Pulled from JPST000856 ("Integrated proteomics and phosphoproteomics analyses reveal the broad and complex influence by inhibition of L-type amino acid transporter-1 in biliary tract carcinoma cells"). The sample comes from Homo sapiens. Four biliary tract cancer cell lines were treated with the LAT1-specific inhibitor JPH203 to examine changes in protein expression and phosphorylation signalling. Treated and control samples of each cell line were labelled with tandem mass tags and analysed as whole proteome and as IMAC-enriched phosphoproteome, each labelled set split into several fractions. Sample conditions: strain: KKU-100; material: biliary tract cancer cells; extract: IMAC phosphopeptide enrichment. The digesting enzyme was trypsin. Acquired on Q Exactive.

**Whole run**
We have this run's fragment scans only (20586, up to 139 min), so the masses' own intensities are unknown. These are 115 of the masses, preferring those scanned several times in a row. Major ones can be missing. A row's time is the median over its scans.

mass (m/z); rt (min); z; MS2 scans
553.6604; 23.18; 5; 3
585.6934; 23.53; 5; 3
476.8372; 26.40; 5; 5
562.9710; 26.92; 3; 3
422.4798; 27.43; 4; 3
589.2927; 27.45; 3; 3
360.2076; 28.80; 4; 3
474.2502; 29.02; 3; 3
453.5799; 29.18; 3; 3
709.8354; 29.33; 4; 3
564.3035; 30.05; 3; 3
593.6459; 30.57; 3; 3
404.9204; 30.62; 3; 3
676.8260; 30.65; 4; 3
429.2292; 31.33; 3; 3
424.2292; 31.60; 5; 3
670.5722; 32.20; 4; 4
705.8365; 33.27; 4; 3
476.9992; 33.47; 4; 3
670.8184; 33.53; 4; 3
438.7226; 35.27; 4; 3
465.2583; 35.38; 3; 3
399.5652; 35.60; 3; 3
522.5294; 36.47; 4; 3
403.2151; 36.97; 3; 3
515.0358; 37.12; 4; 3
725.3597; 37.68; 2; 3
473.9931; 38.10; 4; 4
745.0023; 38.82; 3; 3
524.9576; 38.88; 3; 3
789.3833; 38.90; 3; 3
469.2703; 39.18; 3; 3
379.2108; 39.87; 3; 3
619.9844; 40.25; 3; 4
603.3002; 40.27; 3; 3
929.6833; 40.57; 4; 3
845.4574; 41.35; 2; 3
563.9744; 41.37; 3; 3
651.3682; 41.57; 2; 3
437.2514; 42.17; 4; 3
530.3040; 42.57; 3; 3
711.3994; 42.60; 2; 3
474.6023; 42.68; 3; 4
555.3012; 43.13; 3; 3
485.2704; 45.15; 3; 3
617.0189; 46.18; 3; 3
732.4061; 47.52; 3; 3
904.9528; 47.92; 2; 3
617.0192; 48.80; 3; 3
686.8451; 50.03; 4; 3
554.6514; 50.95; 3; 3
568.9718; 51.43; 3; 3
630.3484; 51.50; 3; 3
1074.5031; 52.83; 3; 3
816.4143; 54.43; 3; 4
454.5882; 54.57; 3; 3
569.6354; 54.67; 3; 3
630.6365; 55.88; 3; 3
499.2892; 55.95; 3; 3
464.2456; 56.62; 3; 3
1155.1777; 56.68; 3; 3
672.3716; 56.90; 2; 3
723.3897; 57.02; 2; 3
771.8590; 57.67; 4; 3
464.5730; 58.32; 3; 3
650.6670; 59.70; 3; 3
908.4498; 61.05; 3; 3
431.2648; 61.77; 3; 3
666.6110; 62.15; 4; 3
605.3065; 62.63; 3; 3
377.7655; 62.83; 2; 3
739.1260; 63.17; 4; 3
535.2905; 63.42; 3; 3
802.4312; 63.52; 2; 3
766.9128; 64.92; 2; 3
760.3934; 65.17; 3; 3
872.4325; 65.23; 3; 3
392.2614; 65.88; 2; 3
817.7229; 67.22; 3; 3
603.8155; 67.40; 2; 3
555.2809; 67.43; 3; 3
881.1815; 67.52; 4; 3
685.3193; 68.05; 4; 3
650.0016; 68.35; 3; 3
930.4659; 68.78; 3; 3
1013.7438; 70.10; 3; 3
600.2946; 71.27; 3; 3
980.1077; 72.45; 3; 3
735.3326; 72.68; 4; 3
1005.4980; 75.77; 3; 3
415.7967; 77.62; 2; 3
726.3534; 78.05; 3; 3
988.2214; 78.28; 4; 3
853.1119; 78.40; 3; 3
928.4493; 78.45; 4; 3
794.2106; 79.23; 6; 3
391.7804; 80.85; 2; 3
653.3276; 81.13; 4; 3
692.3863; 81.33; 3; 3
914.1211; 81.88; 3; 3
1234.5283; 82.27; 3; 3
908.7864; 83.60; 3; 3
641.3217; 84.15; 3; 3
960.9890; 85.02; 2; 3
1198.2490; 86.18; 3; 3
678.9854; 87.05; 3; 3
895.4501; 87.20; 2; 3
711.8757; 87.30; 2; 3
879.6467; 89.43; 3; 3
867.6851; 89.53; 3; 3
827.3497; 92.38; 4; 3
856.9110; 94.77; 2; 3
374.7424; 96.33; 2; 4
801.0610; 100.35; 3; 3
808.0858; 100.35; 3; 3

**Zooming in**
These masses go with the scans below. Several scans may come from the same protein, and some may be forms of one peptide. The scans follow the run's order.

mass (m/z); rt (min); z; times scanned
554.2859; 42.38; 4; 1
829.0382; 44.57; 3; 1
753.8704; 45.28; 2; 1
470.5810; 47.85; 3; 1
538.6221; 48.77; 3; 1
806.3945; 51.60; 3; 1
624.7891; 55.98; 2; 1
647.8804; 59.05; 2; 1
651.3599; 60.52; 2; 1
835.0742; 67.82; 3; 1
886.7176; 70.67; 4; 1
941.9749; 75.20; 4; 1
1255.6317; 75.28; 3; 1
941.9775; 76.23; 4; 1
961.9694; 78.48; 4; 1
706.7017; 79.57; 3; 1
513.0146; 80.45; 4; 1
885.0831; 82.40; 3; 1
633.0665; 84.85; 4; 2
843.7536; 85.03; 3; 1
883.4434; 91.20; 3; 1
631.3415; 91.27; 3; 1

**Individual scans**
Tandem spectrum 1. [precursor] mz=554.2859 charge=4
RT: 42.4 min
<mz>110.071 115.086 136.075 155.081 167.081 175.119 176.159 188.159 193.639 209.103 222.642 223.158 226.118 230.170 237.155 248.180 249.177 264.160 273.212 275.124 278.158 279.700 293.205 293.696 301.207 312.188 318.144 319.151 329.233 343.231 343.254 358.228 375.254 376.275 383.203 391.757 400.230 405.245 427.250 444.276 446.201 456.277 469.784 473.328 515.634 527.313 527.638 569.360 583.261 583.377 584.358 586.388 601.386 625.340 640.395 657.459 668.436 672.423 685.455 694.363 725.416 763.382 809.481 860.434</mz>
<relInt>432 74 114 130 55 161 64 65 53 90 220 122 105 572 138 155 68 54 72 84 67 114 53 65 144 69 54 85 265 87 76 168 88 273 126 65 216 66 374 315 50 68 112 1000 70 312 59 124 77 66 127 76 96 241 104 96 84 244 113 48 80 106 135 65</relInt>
Interpretation: [TMT6plex]-AGS[Phospho]QLGPGYQHHAQPK[TMT6plex]
How sure: confident
Close rivals: -
From: Kinesin-like protein KIF23 (KIF23, Q02241)
Matched peaks: {"y1": 376.275, "y2": 473.328, "y3": 601.386, "y4": 672.423, "y5": 809.481, "y5^2+": 405.245, "b1": 301.207, "b2": 358.228, "y3-H2O": 583.377, "y3-NH3": 584.358, "b3-H3PO4": 427.250, "b6-H3PO4": 725.416, "a1": 273.212, "internal PGY": 318.144, "internal PGYQ": 446.201, "internal PGYQH": 583.261, "H immonium": 110.071, "Y immonium": 136.075, "tag ion": 230.170}

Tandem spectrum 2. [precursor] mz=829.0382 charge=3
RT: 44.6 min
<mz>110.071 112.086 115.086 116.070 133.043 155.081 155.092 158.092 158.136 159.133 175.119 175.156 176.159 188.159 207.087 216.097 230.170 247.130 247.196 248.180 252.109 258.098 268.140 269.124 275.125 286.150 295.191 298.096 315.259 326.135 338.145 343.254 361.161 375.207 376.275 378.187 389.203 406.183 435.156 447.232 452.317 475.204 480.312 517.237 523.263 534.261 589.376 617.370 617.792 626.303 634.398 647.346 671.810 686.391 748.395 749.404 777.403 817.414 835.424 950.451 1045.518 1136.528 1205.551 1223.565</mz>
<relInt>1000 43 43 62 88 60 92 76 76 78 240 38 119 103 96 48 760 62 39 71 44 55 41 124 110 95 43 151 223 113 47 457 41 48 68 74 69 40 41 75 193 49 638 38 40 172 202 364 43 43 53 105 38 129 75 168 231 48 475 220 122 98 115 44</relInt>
Interpretation: [TMT6plex]-LHHC[Carbamidomethyl]PGNHS[Phospho]WDSTISGSQR
How sure: confident
Close rivals: -
From: Receptor-interacting serine/threonine-protein kinase 2 (RIPK2, O43353)
Matched peaks: {"y1": 175.119, "y4": 447.232, "y5": 534.261, "y6": 647.346, "y7": 748.395, "y8": 835.424, "y9": 950.451, "y10": 1136.528, "b1": 343.254, "b2": 480.312, "b3": 617.370, "b4": 777.403, "b4^2+": 389.203, "b7": 1045.518, "b7^2+": 523.263, "y1-NH3": 158.092, "y2-NH3": 286.150, "y5-NH3": 517.237, "y8-H2O": 817.414, "y11-H3PO4": 1205.551, "y12-H3PO4^2+": 671.810, "b9-H3PO4^2+": 626.303, "a1": 315.259, "a2": 452.317, "a3": 589.376, "a4": 749.404, "internal PG": 155.081, "internal SQ": 216.097, "internal HH-CO": 247.130, "internal NH": 252.109, "internal PGN": 269.124, "internal HH": 275.125, "internal HC[Carbamidomethyl]": 298.096, "internal PGNH": 406.183, "internal HHC[Carbamidomethyl]": 435.156, "H immonium": 110.071, "R-NH3 immonium": 112.086, "C(cam) immonium": 133.043, "tag ion": 230.170}

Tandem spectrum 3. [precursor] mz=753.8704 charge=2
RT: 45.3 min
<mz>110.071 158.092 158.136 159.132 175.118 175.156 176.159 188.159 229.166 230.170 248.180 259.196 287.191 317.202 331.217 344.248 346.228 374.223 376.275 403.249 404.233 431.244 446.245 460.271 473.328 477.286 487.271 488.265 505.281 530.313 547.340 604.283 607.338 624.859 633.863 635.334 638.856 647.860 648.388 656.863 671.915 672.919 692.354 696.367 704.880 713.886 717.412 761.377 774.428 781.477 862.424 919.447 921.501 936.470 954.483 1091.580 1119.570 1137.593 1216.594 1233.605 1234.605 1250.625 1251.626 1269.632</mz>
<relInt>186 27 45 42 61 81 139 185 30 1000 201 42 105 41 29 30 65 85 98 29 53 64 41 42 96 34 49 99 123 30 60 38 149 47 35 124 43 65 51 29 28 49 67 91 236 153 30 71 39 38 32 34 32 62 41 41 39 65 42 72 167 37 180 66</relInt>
Interpretation: [TMT6plex]-GSGGFGS[Phospho]TGK[TMT6plex]N
How sure: fairly confident
Close rivals: -
From: Deoxyuridine 5'-triphosphate nucleotidohydrolase, mitochondrial (DUT, P33316)
Matched peaks: {"y3": 547.340, "y4": 648.388, "b1": 287.191, "b2": 374.223, "b3": 431.244, "b4": 488.265, "b5": 635.334, "b6": 692.354, "y3-NH3": 530.313, "y5-H3PO4": 717.412, "y6-H3PO4": 774.428, "y7-H3PO4": 921.501, "b7-H3PO4": 761.377, "b8-H3PO4": 862.424, "b9-H3PO4": 919.447, "b10-H3PO4^2+": 638.856, "a1": 259.196, "a2": 346.228, "a3": 403.249, "a4": 460.271, "a5": 607.338, "precursor-H3PO4^2+": 704.880, "tag ion": 230.170}

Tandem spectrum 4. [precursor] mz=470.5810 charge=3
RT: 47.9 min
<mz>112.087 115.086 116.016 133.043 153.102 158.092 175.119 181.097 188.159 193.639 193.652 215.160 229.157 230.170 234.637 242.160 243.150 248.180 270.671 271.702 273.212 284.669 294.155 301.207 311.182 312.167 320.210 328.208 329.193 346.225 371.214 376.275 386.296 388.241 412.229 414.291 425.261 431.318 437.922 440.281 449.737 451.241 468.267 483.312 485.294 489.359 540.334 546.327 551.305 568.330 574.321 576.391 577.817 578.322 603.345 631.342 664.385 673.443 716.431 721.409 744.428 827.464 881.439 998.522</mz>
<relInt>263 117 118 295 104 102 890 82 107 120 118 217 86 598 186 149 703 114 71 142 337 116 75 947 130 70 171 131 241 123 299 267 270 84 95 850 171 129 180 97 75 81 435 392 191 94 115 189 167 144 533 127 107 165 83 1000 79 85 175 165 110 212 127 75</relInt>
Interpretation: [TMT6plex]-AIC[Carbamidomethyl]GLT[Phospho]PGRR
How sure: confident
Close rivals: -
From: Kinesin-like protein KIF23 (KIF23, Q02241)
Matched peaks: {"y1": 175.119, "y3": 388.241, "y4": 485.294, "y4^2+": 243.150, "b1": 301.207, "b2": 414.291, "b3": 574.321, "b4": 631.342, "b5": 744.428, "y1-NH3": 158.092, "y3-NH3": 371.214, "y4-NH3": 468.267, "y4-NH3^2+": 234.637, "y5-H3PO4": 568.330, "y5-H3PO4^2+": 284.669, "y8-H3PO4^2+": 449.737, "b6-H3PO4": 827.464, "a1": 273.212, "a2": 386.296, "a3": 546.327, "a4": 603.345, "a5": 716.431, "precursor-H3PO4^3+": 437.922, "internal PGR": 311.182, "R-NH3 immonium": 112.087, "C(cam) immonium": 133.043, "tag ion": 230.170}

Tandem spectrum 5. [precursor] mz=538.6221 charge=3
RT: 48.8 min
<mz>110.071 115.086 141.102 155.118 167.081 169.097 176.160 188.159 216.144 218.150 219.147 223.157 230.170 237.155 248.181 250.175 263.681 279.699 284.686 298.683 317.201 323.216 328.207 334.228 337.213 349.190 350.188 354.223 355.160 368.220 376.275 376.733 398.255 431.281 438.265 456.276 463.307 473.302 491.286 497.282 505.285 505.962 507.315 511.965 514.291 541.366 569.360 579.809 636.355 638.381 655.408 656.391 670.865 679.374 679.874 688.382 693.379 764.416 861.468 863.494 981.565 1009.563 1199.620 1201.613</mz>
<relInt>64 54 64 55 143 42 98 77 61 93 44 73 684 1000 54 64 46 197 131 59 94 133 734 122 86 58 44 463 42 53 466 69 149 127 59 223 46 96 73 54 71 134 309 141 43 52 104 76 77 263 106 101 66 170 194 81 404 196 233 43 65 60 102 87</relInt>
Interpretation: [TMT6plex]-SRLS[Phospho]PAGEMK[TMT6plex]
How sure: confident
Close rivals: -
From: Bcl-2-like protein 13 (BCL2L13, Q9BXK5)
Matched peaks: {"y1": 376.275, "y2": 507.315, "y3": 636.355, "y4": 693.379, "y5": 764.416, "y6": 861.468, "b1": 317.201, "b2": 473.302, "b2^2+": 237.155, "b2-NH3": 456.276, "b3-NH3": 569.360, "b4-H3PO4": 655.408, "b4-H3PO4^2+": 328.207, "b5-H3PO4^2+": 376.733, "b8-H3PO4": 1009.563, "b8-H3PO4^2+": 505.285, "precursor-H3PO4^3+": 505.962, "internal PA-CO": 141.102, "internal PA": 169.097, "internal PAGE": 355.160, "tag ion": 230.170}

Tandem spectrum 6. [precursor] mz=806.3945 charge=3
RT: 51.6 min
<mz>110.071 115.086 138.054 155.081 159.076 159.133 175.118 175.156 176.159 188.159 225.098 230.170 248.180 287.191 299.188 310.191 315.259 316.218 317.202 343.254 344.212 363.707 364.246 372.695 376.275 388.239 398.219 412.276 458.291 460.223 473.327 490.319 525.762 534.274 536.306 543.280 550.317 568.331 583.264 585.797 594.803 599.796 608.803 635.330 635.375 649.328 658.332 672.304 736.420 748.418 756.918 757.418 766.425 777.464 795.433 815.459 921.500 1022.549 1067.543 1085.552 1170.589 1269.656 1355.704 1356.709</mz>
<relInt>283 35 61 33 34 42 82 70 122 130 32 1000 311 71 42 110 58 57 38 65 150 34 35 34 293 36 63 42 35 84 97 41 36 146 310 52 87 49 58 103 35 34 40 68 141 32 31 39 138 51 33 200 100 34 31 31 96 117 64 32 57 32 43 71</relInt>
Interpretation: [TMT6plex]-NPRES[Phospho]TGNMVTGQTVC[Carbamidomethyl]K[TMT6plex]
How sure: fairly confident
Close rivals: -
From: Condensin complex subunit 1 (NCAPD2, Q15021)
Matched peaks: {"y1": 376.275, "y2": 536.306, "y3": 635.375, "y4": 736.420, "y6": 921.500, "y7": 1022.549, "b1": 344.212, "b3^2+": 299.188, "b4^2+": 363.707, "b8^2+": 583.264, "b5-H3PO4": 795.433, "b5-H3PO4^2+": 398.219, "b8-H3PO4": 1067.543, "b8-H3PO4^2+": 534.274, "b9-H3PO4^2+": 599.796, "b10-H3PO4^2+": 649.328, "a1": 316.218, "tag ion": 230.170}

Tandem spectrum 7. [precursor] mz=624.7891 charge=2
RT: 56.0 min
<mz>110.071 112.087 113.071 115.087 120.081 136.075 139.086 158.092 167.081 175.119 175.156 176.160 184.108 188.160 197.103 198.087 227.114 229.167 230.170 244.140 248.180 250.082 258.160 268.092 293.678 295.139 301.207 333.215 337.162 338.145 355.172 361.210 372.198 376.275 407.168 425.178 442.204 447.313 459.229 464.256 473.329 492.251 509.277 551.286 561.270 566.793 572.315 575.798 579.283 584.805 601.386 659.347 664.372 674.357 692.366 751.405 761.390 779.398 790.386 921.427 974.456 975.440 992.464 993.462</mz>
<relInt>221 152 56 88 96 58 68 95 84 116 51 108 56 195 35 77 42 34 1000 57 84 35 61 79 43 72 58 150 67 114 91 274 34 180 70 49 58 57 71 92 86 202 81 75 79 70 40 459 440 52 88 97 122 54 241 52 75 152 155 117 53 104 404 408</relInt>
Interpretation: [TMT6plex]-MMSLSQS[Phospho]R
How sure: confident
Close rivals: -
From: Receptor-interacting serine/threonine-protein kinase 2 (RIPK2, O43353)
Matched peaks: {"y1": 175.119, "b1": 361.210, "b2": 492.251, "b3": 579.283, "b4": 692.366, "b5": 779.398, "y1-NH3": 158.092, "y2-H3PO4": 244.140, "y3-H3PO4": 372.198, "y4-H3PO4": 459.229, "y5-H3PO4": 572.315, "y6-H3PO4": 659.347, "y7-H3PO4": 790.386, "b3-H2O": 561.270, "b4-H2O": 674.357, "b5-H2O": 761.390, "a1": 333.215, "a2": 464.256, "a3": 551.286, "a4": 664.372, "a5": 751.405, "precursor-H3PO4^2+": 575.798, "R-NH3 immonium": 112.087, "tag ion": 230.170}

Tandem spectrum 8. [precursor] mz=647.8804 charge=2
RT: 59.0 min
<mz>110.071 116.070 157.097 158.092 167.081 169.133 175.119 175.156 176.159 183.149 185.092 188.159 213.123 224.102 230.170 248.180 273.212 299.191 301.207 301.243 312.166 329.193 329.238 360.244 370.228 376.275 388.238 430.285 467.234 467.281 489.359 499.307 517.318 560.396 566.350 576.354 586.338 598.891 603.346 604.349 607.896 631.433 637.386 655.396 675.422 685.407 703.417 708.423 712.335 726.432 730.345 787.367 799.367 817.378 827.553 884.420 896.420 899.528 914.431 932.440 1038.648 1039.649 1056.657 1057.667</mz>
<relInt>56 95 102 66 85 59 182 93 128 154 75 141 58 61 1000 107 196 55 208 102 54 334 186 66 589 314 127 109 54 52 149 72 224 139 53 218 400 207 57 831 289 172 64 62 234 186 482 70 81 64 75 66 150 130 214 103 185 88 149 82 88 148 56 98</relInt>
Interpretation: [TMT6plex]-AS[Phospho]PVAALK[TMT6plex]
How sure: confident
Close rivals: -
From: Trinucleotide repeat-containing gene 18 protein (TNRC18, O15417)
Matched peaks: {"y1": 376.275, "y2": 489.359, "y3": 560.396, "y4": 631.433, "y6": 827.553, "b1": 301.207, "b2-H3PO4": 370.228, "b3-H3PO4": 467.281, "b4-H3PO4": 566.350, "b5-H3PO4": 637.386, "b6-H3PO4": 708.423, "a1": 273.212, "precursor-H3PO4^2+": 598.891, "tag ion": 230.170}

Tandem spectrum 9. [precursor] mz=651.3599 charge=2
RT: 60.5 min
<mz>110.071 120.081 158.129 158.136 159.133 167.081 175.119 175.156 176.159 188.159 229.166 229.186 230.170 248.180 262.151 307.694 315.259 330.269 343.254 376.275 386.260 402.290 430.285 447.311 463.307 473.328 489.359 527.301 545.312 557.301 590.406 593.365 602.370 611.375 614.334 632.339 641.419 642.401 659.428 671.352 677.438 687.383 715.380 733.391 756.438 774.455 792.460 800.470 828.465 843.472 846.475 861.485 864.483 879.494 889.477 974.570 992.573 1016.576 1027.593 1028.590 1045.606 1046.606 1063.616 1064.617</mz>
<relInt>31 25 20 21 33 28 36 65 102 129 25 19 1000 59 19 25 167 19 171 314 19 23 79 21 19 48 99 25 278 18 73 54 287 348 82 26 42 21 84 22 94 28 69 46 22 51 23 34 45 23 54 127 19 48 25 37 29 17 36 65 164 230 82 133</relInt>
Interpretation: [TMT6plex]-ISDS[Phospho]TLK[TMT6plex]
How sure: fairly confident
Close rivals: [TMT6plex]-ISDST[Phospho]LK[TMT6plex] (doubtful)
From: U5 small nuclear ribonucleoprotein 200 kDa helicase (SNRNP200, O75643) (or a close relative)
Matched peaks (best match): {"y1": 376.275, "y2": 489.359, "y3": 590.406, "b1": 343.254, "b2": 430.285, "b3": 545.312, "y4-H3PO4": 659.428, "y5-H3PO4": 774.455, "y6-H3PO4": 861.485, "b3-H2O": 527.301, "b4-H3PO4": 614.334, "b5-H3PO4": 715.380, "b6-H3PO4": 828.465, "a1": 315.259, "a2": 402.290, "precursor-H3PO4^2+": 602.370, "tag ion": 230.170}

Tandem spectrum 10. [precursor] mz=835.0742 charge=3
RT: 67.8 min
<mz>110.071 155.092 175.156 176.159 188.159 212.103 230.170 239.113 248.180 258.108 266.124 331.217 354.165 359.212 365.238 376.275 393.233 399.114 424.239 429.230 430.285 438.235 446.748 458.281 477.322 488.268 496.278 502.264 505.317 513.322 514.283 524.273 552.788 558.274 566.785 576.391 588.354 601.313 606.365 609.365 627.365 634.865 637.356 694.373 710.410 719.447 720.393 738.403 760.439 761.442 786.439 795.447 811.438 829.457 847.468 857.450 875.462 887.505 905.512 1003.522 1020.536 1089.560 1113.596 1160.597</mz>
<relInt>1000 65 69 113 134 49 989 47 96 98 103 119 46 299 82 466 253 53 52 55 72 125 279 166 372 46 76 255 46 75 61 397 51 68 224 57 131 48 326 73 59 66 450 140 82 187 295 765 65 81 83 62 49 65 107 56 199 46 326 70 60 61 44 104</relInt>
Interpretation: [TMT6plex]-YMLTHQELAS[Phospho]DGEIETK[TMT6plex]
How sure: confident
Close rivals: -
From: Kinesin-like protein KIF23 (KIF23, Q02241)
Matched peaks: {"y1": 376.275, "y2": 477.322, "y3": 606.365, "y4": 719.447, "y6": 905.512, "y7": 1020.536, "b1": 393.233, "b2": 524.273, "b3": 637.356, "b4": 738.403, "b5": 875.462, "b5^2+": 438.235, "b6": 1003.522, "b6^2+": 502.264, "b7^2+": 566.785, "y3-H2O": 588.354, "y6-H2O": 887.505, "y8-H3PO4": 1089.560, "y9-H3PO4": 1160.597, "b4-H2O": 720.393, "b5-H2O": 857.450, "b5-H2O^2+": 429.230, "b7-NH3^2+": 558.274, "a1": 365.238, "a2": 496.278, "a3": 609.365, "a4": 710.410, "a5": 847.468, "internal TH": 239.113, "internal QE": 258.108, "internal HQ": 266.124, "H immonium": 110.071, "tag ion": 230.170}

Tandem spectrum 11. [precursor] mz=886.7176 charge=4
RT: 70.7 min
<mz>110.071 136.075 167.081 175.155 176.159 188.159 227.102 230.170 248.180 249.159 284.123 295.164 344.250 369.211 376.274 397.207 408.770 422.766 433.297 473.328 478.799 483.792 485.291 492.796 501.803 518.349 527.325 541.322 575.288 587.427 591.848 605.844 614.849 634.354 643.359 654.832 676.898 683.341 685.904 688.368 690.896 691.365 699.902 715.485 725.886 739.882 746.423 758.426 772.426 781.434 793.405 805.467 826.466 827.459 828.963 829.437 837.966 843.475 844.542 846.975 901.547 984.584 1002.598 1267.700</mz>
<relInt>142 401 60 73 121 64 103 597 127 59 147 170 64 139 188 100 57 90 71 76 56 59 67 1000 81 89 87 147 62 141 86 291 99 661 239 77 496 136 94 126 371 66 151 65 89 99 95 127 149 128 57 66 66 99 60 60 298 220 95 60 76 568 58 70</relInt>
Interpretation: [TMT6plex]-EESLVEELS[Phospho]PAS[Phospho]EK[TMT6plex]K[TMT6plex]PVPPSEGK[TMT6plex] selected as M+1
How sure: tentative
Close rivals: -
From: Bcl-2-like protein 13 (BCL2L13, Q9BXK5), if the peptide is right
Matched peaks: {"y1": 376.274, "y2": 433.297, "y5": 746.423, "y6": 843.475, "b3": 575.288, "b4": 688.368, "tag ion": 230.170}

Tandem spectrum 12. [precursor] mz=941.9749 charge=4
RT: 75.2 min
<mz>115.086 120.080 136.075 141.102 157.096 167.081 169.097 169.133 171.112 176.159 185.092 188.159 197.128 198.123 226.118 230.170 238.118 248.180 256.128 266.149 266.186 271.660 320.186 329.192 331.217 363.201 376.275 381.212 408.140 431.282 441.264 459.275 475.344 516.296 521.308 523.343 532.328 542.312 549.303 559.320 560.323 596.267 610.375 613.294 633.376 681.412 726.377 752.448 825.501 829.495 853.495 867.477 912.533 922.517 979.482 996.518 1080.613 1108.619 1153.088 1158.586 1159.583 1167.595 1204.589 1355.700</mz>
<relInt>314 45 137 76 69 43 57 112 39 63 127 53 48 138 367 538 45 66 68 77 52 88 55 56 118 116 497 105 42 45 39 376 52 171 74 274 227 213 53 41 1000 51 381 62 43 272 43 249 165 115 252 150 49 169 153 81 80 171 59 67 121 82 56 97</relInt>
Interpretation: [TMT6plex]-TQTPPVSPAPQPTEERLPSS[Phospho]PVYEDAASFK[TMT6plex]
How sure: leaning
Close rivals: [TMT6plex]-TQTPPVSPAPQPTEERLPS[Phospho]SPVYEDAASFK[TMT6plex] (doubtful); [TMT6plex]-TQTPPVSPAPQPT[Phospho]EERLPSSPVYEDAASFK[TMT6plex] (doubtful)
From: Src substrate cortactin (CTTN, Q14247)
Matched peaks (best match): {"y1": 376.275, "y2": 523.343, "y3": 610.375, "y4": 681.412, "y5": 752.448, "y6": 867.477, "y7": 996.518, "y8": 1159.583, "y10": 1355.700, "b1": 331.217, "b2": 459.275, "b3": 560.323, "b6": 853.495, "b9": 1108.619, "y7-NH3": 979.482, "y19-H3PO4^2+": 1167.595, "b2-H2O": 441.264, "b3-H2O": 542.312, "b7-H2O": 922.517, "a2": 431.282, "a3": 532.328, "a6": 825.501, "internal PA-CO": 141.102, "internal SP-CO": 157.096, "internal SP-H2O": 167.081, "internal PA": 169.097, "internal PV-CO": 169.133, "internal SP": 185.092, "internal PV": 197.128, "internal PQ-CO": 198.123, "internal PQ": 226.118, "internal SPA-H2O": 238.118, "internal SPA": 256.128, "internal PAP": 266.149, "internal PPVS": 381.212, "internal YED": 408.140, "internal PPVSPA": 549.303, "internal PTEER": 613.294, "internal PTEERL": 726.377, "F immonium": 120.080, "Y immonium": 136.075, "tag ion": 230.170}

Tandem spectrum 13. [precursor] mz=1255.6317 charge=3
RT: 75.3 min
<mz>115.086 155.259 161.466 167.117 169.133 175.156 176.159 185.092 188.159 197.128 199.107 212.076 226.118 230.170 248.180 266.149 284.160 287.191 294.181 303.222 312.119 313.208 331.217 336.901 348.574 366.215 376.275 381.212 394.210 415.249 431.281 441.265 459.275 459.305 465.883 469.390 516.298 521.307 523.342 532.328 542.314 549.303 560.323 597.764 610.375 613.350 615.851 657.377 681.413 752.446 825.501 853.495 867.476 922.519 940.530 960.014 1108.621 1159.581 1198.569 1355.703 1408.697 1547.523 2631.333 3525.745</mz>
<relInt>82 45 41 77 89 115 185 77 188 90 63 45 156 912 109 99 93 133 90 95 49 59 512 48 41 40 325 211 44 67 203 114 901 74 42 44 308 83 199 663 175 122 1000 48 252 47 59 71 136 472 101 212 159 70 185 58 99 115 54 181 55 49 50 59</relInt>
Interpretation: [TMT6plex]-TQTPPVSPAPQPTEERLPSS[Phospho]PVYEDAASFK[TMT6plex]
How sure: leaning
Close rivals: [TMT6plex]-TQTPPVSPAPQPTEERLPS[Phospho]SPVYEDAASFK[TMT6plex] (doubtful); [TMT6plex]-TQTPPVSPAPQPT[Phospho]EERLPSSPVYEDAASFK[TMT6plex] (doubtful)
From: Src substrate cortactin (CTTN, Q14247)
Matched peaks (best match): {"y1": 376.275, "y2": 523.342, "y3": 610.375, "y4": 681.413, "y5": 752.446, "y6": 867.476, "y8": 1159.581, "y10": 1355.703, "b1": 331.217, "b2": 459.275, "b3": 560.323, "b4": 657.377, "b6": 853.495, "b7": 940.530, "b9": 1108.621, "b2-H2O": 441.265, "b3-H2O": 542.314, "b7-H2O": 922.519, "a1": 303.222, "a2": 431.281, "a3": 532.328, "a6": 825.501, "internal PV-CO": 169.133, "internal SP": 185.092, "internal PV": 197.128, "internal TP": 199.107, "internal PQ": 226.118, "internal PAP": 266.149, "internal PVS": 284.160, "internal PPV": 294.181, "internal PPVS": 381.212, "internal PAPQ": 394.210, "internal PPVSPA": 549.303, "tag ion": 230.170}

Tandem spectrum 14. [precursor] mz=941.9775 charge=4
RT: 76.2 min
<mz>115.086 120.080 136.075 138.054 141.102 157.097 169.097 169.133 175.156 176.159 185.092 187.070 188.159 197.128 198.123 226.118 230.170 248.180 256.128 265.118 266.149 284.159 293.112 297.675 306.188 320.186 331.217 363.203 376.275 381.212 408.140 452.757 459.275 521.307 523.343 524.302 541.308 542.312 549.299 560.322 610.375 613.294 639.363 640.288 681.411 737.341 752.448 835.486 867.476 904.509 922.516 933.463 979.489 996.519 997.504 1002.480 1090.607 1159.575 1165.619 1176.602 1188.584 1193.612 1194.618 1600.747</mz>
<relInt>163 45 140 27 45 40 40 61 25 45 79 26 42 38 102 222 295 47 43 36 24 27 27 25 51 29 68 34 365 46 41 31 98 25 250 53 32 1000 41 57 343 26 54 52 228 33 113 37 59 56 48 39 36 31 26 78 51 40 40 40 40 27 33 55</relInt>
Interpretation: [TMT6plex]-TQT[Phospho]PPVSPAPQPTEERLPSSPVYEDAASFK[TMT6plex]
How sure: confident
Close rivals: -
From: Src substrate cortactin (CTTN, Q14247)
Matched peaks: {"y1": 376.275, "y2": 523.343, "y3": 610.375, "y4": 681.411, "y5": 752.448, "y6": 867.476, "y7": 996.519, "y8": 1159.575, "y19^2+": 1176.602, "b1": 331.217, "b2": 459.275, "b3": 640.288, "b4": 737.341, "b6": 933.463, "b9": 1188.584, "y7-NH3": 979.489, "b3-H3PO4": 542.312, "b4-H3PO4": 639.363, "b6-H3PO4": 835.486, "b7-H3PO4": 922.516, "b7-H2O": 1002.480, "b9-H3PO4": 1090.607, "internal PA-CO": 141.102, "internal SP-CO": 157.097, "internal PA": 169.097, "internal PV-CO": 169.133, "internal SP": 185.092, "internal DA": 187.070, "internal PV": 197.128, "internal PQ-CO": 198.123, "internal PQ": 226.118, "internal SPA": 256.128, "internal YE-CO": 265.118, "internal PAP": 266.149, "internal PVS": 284.159, "internal YE": 293.112, "internal PPVS": 381.212, "internal YED": 408.140, "internal PPVSPA": 549.299, "internal PTEER": 613.294, "F immonium": 120.080, "Y immonium": 136.075, "tag ion": 230.170}

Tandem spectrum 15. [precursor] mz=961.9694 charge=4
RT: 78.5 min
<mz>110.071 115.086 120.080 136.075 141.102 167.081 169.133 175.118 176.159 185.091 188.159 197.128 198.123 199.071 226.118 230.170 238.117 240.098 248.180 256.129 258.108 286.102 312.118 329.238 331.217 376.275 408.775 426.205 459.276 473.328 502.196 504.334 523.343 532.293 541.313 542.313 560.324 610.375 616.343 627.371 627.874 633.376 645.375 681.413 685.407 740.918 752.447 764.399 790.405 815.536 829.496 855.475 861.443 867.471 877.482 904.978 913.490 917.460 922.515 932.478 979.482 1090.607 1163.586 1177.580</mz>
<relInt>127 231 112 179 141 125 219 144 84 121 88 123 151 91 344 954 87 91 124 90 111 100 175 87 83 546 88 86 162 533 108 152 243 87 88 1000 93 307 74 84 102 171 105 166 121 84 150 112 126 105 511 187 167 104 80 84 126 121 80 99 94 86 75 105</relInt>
Interpretation: [TMT6plex]-TQTPPVS[Phospho]PAPQPTEERLPSS[Phospho]PVYEDAASFK[TMT6plex]
How sure: tentative
Close rivals: [TMT6plex]-TQTPPVS[Phospho]PAPQPTEERLPSSPVY[Phospho]EDAASFK[TMT6plex] (doubtful); [TMT6plex]-TQTPPVS[Phospho]PAPQPTEERLPS[Phospho]SPVYEDAASFK[TMT6plex] (doubtful); [TMT6plex]-TQT[Phospho]PPVSPAPQPTEERLPSS[Phospho]PVYEDAASFK[TMT6plex] (doubtful)
From: Src substrate cortactin (CTTN, Q14247), if the peptide is right
Matched peaks (best match): {"y1": 376.275, "y2": 523.343, "y3": 610.375, "y4": 681.413, "y5": 752.447, "y6": 867.471, "b1": 331.217, "b2": 459.276, "b3": 560.324, "y14-H3PO4^2+": 861.443, "b3-H2O": 542.313, "b7-H3PO4": 922.515, "b9-H3PO4": 1090.607, "internal DAA": 258.108, "F immonium": 120.080, "Y immonium": 136.075, "tag ion": 230.170}

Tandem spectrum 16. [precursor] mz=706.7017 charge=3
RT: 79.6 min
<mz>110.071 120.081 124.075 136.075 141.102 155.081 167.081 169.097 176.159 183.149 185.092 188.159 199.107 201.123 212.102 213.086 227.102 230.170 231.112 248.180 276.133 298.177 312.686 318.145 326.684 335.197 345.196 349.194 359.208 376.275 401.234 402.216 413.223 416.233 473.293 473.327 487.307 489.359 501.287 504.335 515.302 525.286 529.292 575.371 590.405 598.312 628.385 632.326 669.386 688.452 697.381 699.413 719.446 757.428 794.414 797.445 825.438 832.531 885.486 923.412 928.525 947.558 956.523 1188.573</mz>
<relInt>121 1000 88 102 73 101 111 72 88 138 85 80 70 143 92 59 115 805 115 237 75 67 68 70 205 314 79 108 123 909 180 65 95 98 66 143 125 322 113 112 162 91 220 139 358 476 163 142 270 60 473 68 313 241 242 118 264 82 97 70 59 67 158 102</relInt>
Interpretation: [TMT6plex]-GGGQS[Phospho]VQFTDIETLK[TMT6plex]
How sure: confident
Close rivals: -
From: Kinesin-like protein KIF23 (KIF23, Q02241)
Matched peaks: {"y1": 376.275, "y2": 489.359, "y3": 590.405, "y4": 719.446, "y5": 832.531, "y6": 947.558, "b3": 401.234, "b4": 529.292, "b7": 923.412, "b5-H3PO4": 598.312, "b6-H3PO4": 697.381, "b7-H3PO4": 825.438, "b10-H3PO4": 1188.573, "internal QF": 276.133, "F immonium": 120.081, "tag ion": 230.170}

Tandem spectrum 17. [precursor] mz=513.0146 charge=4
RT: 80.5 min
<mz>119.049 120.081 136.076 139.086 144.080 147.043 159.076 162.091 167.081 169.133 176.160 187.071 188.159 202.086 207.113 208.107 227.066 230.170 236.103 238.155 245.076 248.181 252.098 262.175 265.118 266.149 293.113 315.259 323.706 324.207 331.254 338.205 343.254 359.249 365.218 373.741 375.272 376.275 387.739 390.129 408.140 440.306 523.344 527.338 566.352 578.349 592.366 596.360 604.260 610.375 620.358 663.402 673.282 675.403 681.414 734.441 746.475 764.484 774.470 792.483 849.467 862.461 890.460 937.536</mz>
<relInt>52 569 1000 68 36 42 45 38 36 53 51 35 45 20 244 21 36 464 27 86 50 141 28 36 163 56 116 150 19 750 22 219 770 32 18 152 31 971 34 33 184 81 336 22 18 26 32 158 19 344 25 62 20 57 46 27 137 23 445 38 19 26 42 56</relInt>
Relative to scan 14, this peptide measures about 1715.85 Da lighter. Shared peaks include scan 14's y1, y2, y3 and y4.
Interpretation: [TMT6plex]-LPSS[Phospho]PVYEDAASFK[TMT6plex]
How sure: confident
Close rivals: -
From: Src substrate cortactin (CTTN, Q14247)
Matched peaks: {"y1": 376.275, "y2": 523.344, "y2^2+": 262.175, "y3": 610.375, "y4": 681.414, "b1": 343.254, "b2": 440.306, "b3": 527.338, "b6": 890.460, "y1-NH3": 359.249, "y3-H2O": 592.366, "y4-H2O": 663.402, "y5-H2O": 734.441, "y6-H2O": 849.467, "b4-H3PO4": 596.360, "b6-H3PO4": 792.483, "a1": 315.259, "a6": 862.461, "internal AS": 159.076, "internal DA": 187.071, "internal ED-H2O": 227.066, "internal ED": 245.076, "internal YE-CO": 265.118, "internal YE": 293.113, "internal YED-H2O": 390.129, "internal YED": 408.140, "internal PVYED": 604.260, "F immonium": 120.081, "Y immonium": 136.076, "tag ion": 230.170}

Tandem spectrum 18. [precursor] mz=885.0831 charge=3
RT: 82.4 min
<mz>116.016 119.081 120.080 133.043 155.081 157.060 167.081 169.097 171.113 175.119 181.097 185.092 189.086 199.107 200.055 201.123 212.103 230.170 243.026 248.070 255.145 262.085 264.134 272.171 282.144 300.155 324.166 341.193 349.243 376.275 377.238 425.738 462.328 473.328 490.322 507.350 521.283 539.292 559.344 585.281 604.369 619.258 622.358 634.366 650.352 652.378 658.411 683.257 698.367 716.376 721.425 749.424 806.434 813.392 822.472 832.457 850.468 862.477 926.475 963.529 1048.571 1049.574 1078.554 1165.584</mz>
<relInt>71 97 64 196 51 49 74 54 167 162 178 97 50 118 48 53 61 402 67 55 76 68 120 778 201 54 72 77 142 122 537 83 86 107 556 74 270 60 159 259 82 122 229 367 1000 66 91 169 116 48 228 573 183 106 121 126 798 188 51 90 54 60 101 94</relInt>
Interpretation: not identified

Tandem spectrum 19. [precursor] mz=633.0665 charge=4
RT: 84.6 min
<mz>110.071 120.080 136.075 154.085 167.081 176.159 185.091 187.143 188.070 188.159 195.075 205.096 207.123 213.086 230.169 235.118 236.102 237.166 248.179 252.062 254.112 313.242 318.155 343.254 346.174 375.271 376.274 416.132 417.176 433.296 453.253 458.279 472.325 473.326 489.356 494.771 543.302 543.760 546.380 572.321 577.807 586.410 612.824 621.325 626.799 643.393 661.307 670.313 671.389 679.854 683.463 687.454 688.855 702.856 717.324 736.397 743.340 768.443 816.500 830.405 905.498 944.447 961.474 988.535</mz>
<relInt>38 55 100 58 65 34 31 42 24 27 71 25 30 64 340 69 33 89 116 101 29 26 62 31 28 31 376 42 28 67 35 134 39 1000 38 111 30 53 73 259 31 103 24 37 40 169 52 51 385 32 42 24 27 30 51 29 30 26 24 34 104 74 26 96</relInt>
Interpretation: [TMT6plex]-LDNVPHT[Phospho]PS[Phospho]SYIETLPK[TMT6plex]
How sure: leaning
Close rivals: [TMT6plex]-LDNVPHT[Phospho]PSS[Phospho]YIETLPK[TMT6plex] (doubtful)
From: Nucleosome assembly protein 1-like 4 (NAP1L4, Q99733)
Matched peaks (best match): {"y1": 376.274, "y2": 473.326, "y2^2+": 237.166, "y3": 586.410, "y4": 687.454, "y5": 816.500, "b1": 343.254, "b2": 458.279, "b3": 572.321, "b4": 671.389, "b5": 768.443, "b6": 905.498, "b6^2+": 453.253, "b7^2+": 543.760, "b7-H3PO4": 988.535, "b7-H3PO4^2+": 494.771, "b8-H3PO4^2+": 543.302, "b9-H3PO4^2+": 626.799, "b10-H3PO4^2+": 670.313, "a4": 643.393, "internal PH-CO": 207.123, "internal PH": 235.118, "internal PHT[Phospho]": 416.132, "H immonium": 110.071, "Y immonium": 136.075, "tag ion": 230.169}

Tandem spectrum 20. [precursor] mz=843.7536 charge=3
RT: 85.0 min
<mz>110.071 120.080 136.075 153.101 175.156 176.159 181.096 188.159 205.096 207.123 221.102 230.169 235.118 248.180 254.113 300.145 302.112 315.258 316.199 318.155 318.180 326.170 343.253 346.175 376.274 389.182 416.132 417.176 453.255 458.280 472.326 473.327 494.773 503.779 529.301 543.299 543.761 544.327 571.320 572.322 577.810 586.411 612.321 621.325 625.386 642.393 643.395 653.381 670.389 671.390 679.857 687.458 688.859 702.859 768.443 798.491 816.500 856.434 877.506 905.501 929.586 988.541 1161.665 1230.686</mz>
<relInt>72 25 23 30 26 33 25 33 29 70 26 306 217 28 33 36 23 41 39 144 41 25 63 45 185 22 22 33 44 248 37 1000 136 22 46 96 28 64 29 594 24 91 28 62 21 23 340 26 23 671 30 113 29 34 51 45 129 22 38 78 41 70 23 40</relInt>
Interpretation: [TMT6plex]-LDNVPHT[Phospho]PSS[Phospho]YIETLPK[TMT6plex]
How sure: leaning
Close rivals: [TMT6plex]-LDNVPHT[Phospho]PS[Phospho]SYIETLPK[TMT6plex] (doubtful); [TMT6plex]-LDNVPHT[Phospho]PSSY[Phospho]IETLPK[TMT6plex] (doubtful)
From: Nucleosome assembly protein 1-like 4 (NAP1L4, Q99733)
Matched peaks (best match): {"y1": 376.274, "y2": 473.327, "y3": 586.411, "y4": 687.458, "y5": 816.500, "y6": 929.586, "b1": 343.253, "b2": 458.280, "b3": 572.322, "b4": 671.390, "b5": 768.443, "b6": 905.501, "b6^2+": 453.255, "b7^2+": 543.761, "y5-H2O": 798.491, "y8-H3PO4": 1161.665, "y8-H2O^2+": 621.325, "b4-H2O": 653.381, "b7-H3PO4": 988.541, "b7-H3PO4^2+": 494.773, "b8-H3PO4^2+": 543.299, "a1": 315.258, "a3": 544.327, "a4": 643.395, "a6": 877.506, "internal PH-CO": 207.123, "internal PH": 235.118, "internal PHT[Phospho]": 416.132, "H immonium": 110.071, "Y immonium": 136.075, "tag ion": 230.169}

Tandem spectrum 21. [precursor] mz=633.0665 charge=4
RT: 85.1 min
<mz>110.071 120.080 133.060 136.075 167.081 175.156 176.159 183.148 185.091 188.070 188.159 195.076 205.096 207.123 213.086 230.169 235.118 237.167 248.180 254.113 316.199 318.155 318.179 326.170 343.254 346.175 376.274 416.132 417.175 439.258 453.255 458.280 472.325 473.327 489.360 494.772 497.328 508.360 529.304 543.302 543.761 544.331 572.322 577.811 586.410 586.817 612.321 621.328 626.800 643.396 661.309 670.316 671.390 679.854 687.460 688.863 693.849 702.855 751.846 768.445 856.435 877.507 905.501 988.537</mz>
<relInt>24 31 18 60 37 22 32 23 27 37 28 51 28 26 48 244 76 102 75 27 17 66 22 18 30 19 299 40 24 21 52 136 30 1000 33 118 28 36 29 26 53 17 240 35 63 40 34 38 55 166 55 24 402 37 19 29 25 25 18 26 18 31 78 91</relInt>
Interpretation: [TMT6plex]-LDNVPHT[Phospho]PS[Phospho]SYIETLPK[TMT6plex]
How sure: tentative
Close rivals: [TMT6plex]-LDNVPHT[Phospho]PSS[Phospho]YIETLPK[TMT6plex] (tentative)
From: Nucleosome assembly protein 1-like 4 (NAP1L4, Q99733)
Matched peaks (best match): {"y1": 376.274, "y2": 473.327, "y2^2+": 237.167, "y3": 586.410, "y4": 687.460, "b1": 343.254, "b2": 458.280, "b3": 572.322, "b4": 671.390, "b5": 768.445, "b6": 905.501, "b6^2+": 453.255, "b7^2+": 543.761, "b7-H3PO4": 988.537, "b7-H3PO4^2+": 494.772, "b8-H3PO4^2+": 543.302, "b9-H3PO4^2+": 626.800, "b10-H3PO4^2+": 670.316, "b11-H3PO4^2+": 751.846, "a3": 544.331, "a4": 643.396, "a6": 877.507, "internal PH-CO": 207.123, "internal PH": 235.118, "internal PHT[Phospho]": 416.132, "H immonium": 110.071, "Y immonium": 136.075, "tag ion": 230.169}

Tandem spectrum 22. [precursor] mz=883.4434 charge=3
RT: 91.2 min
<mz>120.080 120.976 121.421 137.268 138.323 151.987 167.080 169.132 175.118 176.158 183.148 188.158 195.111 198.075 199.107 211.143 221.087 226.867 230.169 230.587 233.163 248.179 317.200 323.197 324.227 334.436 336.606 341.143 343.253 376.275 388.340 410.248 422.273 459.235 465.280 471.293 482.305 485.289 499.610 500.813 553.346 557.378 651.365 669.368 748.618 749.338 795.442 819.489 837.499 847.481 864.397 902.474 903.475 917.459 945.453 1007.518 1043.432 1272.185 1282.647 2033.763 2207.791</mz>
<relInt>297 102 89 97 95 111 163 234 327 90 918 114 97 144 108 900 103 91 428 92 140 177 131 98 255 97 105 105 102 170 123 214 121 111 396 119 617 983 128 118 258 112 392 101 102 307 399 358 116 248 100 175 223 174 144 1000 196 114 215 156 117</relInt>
Interpretation: [TMT6plex]-SVS[Phospho]PS[Phospho]PVPLLFQPDQNAPPIR
How sure: confident
Close rivals: -
From: a variant or close relative of Kinesin-like protein KIF23 (KIF23, Q02241)
Matched peaks: {"y1": 175.118, "y4": 482.305, "y5": 553.346, "y7": 795.442, "y9": 1007.518, "y11": 1282.647, "b1": 317.200, "b7": 1043.432, "y4-NH3": 465.280, "b3-H3PO4": 485.289, "b5-H3PO4": 749.338, "b7-H3PO4": 945.453, "internal PLL": 324.227, "internal QPD": 341.143, "internal PLLF": 471.293, "F immonium": 120.080, "tag ion": 230.169}

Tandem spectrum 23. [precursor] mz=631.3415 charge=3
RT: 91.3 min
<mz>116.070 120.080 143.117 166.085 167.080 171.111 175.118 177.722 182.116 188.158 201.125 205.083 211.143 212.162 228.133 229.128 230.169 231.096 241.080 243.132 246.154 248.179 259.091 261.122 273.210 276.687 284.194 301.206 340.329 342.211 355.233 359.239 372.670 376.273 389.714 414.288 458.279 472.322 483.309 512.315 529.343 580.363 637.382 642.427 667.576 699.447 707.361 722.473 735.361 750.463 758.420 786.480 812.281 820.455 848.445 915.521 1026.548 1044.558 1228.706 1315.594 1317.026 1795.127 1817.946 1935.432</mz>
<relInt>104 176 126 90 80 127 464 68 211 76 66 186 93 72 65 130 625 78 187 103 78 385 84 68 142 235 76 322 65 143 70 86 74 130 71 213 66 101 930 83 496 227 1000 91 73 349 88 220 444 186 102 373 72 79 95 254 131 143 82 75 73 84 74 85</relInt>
Interpretation: [TMT6plex]-ALS[Phospho]PGLEESGLGLLAR
How sure: confident
Close rivals: -
From: Trinucleotide repeat-containing gene 18 protein (TNRC18, O15417)
Matched peaks: {"y1": 175.118, "y2": 246.154, "y3": 359.239, "y4": 472.322, "y5": 529.343, "y6": 642.427, "y7": 699.447, "y8": 786.480, "y9": 915.521, "y10": 1044.558, "b1": 301.206, "b2": 414.288, "b5": 735.361, "b6": 848.445, "y2-NH3": 229.128, "y3-NH3": 342.211, "y5-NH3": 512.315, "y10-H2O": 1026.548, "b3-H3PO4": 483.309, "b4-H3PO4": 580.363, "b5-H3PO4": 637.382, "b6-H3PO4": 750.463, "a1": 273.210, "a5": 707.361, "internal GL-CO": 143.117, "internal GL": 171.111, "internal GLG": 228.133, "internal EE-CO": 231.096, "internal EE-H2O": 241.080, "internal LE": 243.132, "internal EE": 259.091, "internal LGL": 284.194, "internal GLLA": 355.233, "tag ion": 230.169}

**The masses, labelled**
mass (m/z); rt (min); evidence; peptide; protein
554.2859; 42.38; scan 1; [TMT6plex]-AGS[Phospho]QLGPGYQHHAQPK[TMT6plex]; KIF23
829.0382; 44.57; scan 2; [TMT6plex]-LHHC[Carbamidomethyl]PGNHS[Phospho]WDSTISGSQR; RIPK2
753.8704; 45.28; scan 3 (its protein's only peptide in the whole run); [TMT6plex]-GSGGFGS[Phospho]TGK[TMT6plex]N; DUT (rests on one peptide)
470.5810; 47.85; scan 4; [TMT6plex]-AIC[Carbamidomethyl]GLT[Phospho]PGRR; KIF23
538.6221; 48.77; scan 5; [TMT6plex]-SRLS[Phospho]PAGEMK[TMT6plex]; BCL2L13
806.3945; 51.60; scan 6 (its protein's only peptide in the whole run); [TMT6plex]-NPRES[Phospho]TGNMVTGQTVC[Carbamidomethyl]K[TMT6plex]; NCAPD2 (rests on one peptide)
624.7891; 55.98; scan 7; [TMT6plex]-MMSLSQS[Phospho]R; RIPK2
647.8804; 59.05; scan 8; [TMT6plex]-AS[Phospho]PVAALK[TMT6plex]; TNRC18
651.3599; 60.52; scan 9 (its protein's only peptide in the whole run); [TMT6plex]-ISDS[Phospho]TLK[TMT6plex] (site uncertain); SNRNP200 (or a close relative) (rests on one peptide)
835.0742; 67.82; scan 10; [TMT6plex]-YMLTHQELAS[Phospho]DGEIETK[TMT6plex]; KIF23
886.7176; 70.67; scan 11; [TMT6plex]-EESLVEELS[Phospho]PAS[Phospho]EK[TMT6plex]K[TMT6plex]PVPPSEGK[TMT6plex] selected as M+1 (only a guess); BCL2L13, if the peptide is right
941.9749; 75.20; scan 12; [TMT6plex]-TQTPPVSPAPQPTEERLPSS[Phospho]PVYEDAASFK[TMT6plex] (site uncertain); CTTN
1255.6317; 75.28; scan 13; [TMT6plex]-TQTPPVSPAPQPTEERLPSS[Phospho]PVYEDAASFK[TMT6plex] (site uncertain); CTTN
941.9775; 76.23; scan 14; [TMT6plex]-TQT[Phospho]PPVSPAPQPTEERLPSSPVYEDAASFK[TMT6plex]; CTTN
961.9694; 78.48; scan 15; [TMT6plex]-TQTPPVS[Phospho]PAPQPTEERLPSS[Phospho]PVYEDAASFK[TMT6plex] (only a guess); CTTN, if the peptide is right
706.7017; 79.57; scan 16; [TMT6plex]-GGGQS[Phospho]VQFTDIETLK[TMT6plex]; KIF23
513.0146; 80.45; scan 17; [TMT6plex]-LPSS[Phospho]PVYEDAASFK[TMT6plex]; CTTN
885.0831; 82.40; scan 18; unknown; -
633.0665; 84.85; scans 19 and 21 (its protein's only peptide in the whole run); [TMT6plex]-LDNVPHT[Phospho]PS[Phospho]SYIETLPK[TMT6plex] (site uncertain); NAP1L4 (rests on one peptide)
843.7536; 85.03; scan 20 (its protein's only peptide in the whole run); [TMT6plex]-LDNVPHT[Phospho]PSS[Phospho]YIETLPK[TMT6plex] (site uncertain); NAP1L4 (rests on one peptide)
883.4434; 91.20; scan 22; [TMT6plex]-SVS[Phospho]PS[Phospho]PVPLLFQPDQNAPPIR; a variant or close relative of KIF23
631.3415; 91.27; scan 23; [TMT6plex]-ALS[Phospho]PGLEESGLGLLAR; TNRC18

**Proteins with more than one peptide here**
- Scans 1, 4, 10, 16 and 22: 5 peptides of Kinesin-like protein KIF23 (KIF23, Q02241) or of its close relatives.
- Scans 2 and 7: 2 peptides of Receptor-interacting serine/threonine-protein kinase 2 (RIPK2, O43353). These scans cover residues 172-179 and 385-403 of its 540 residues.
- Scans 8 and 23: 2 peptides of Trinucleotide repeat-containing gene 18 protein (TNRC18, O15417). These scans cover residues 998-1005 and 1855-1870 of its 2968 residues.
- Scans 12, 13, 14 and 17: 2 peptides of Src substrate cortactin (CTTN, Q14247). These scans cover residues 399-428 of its 550 residues. Scan 15 may belong here too.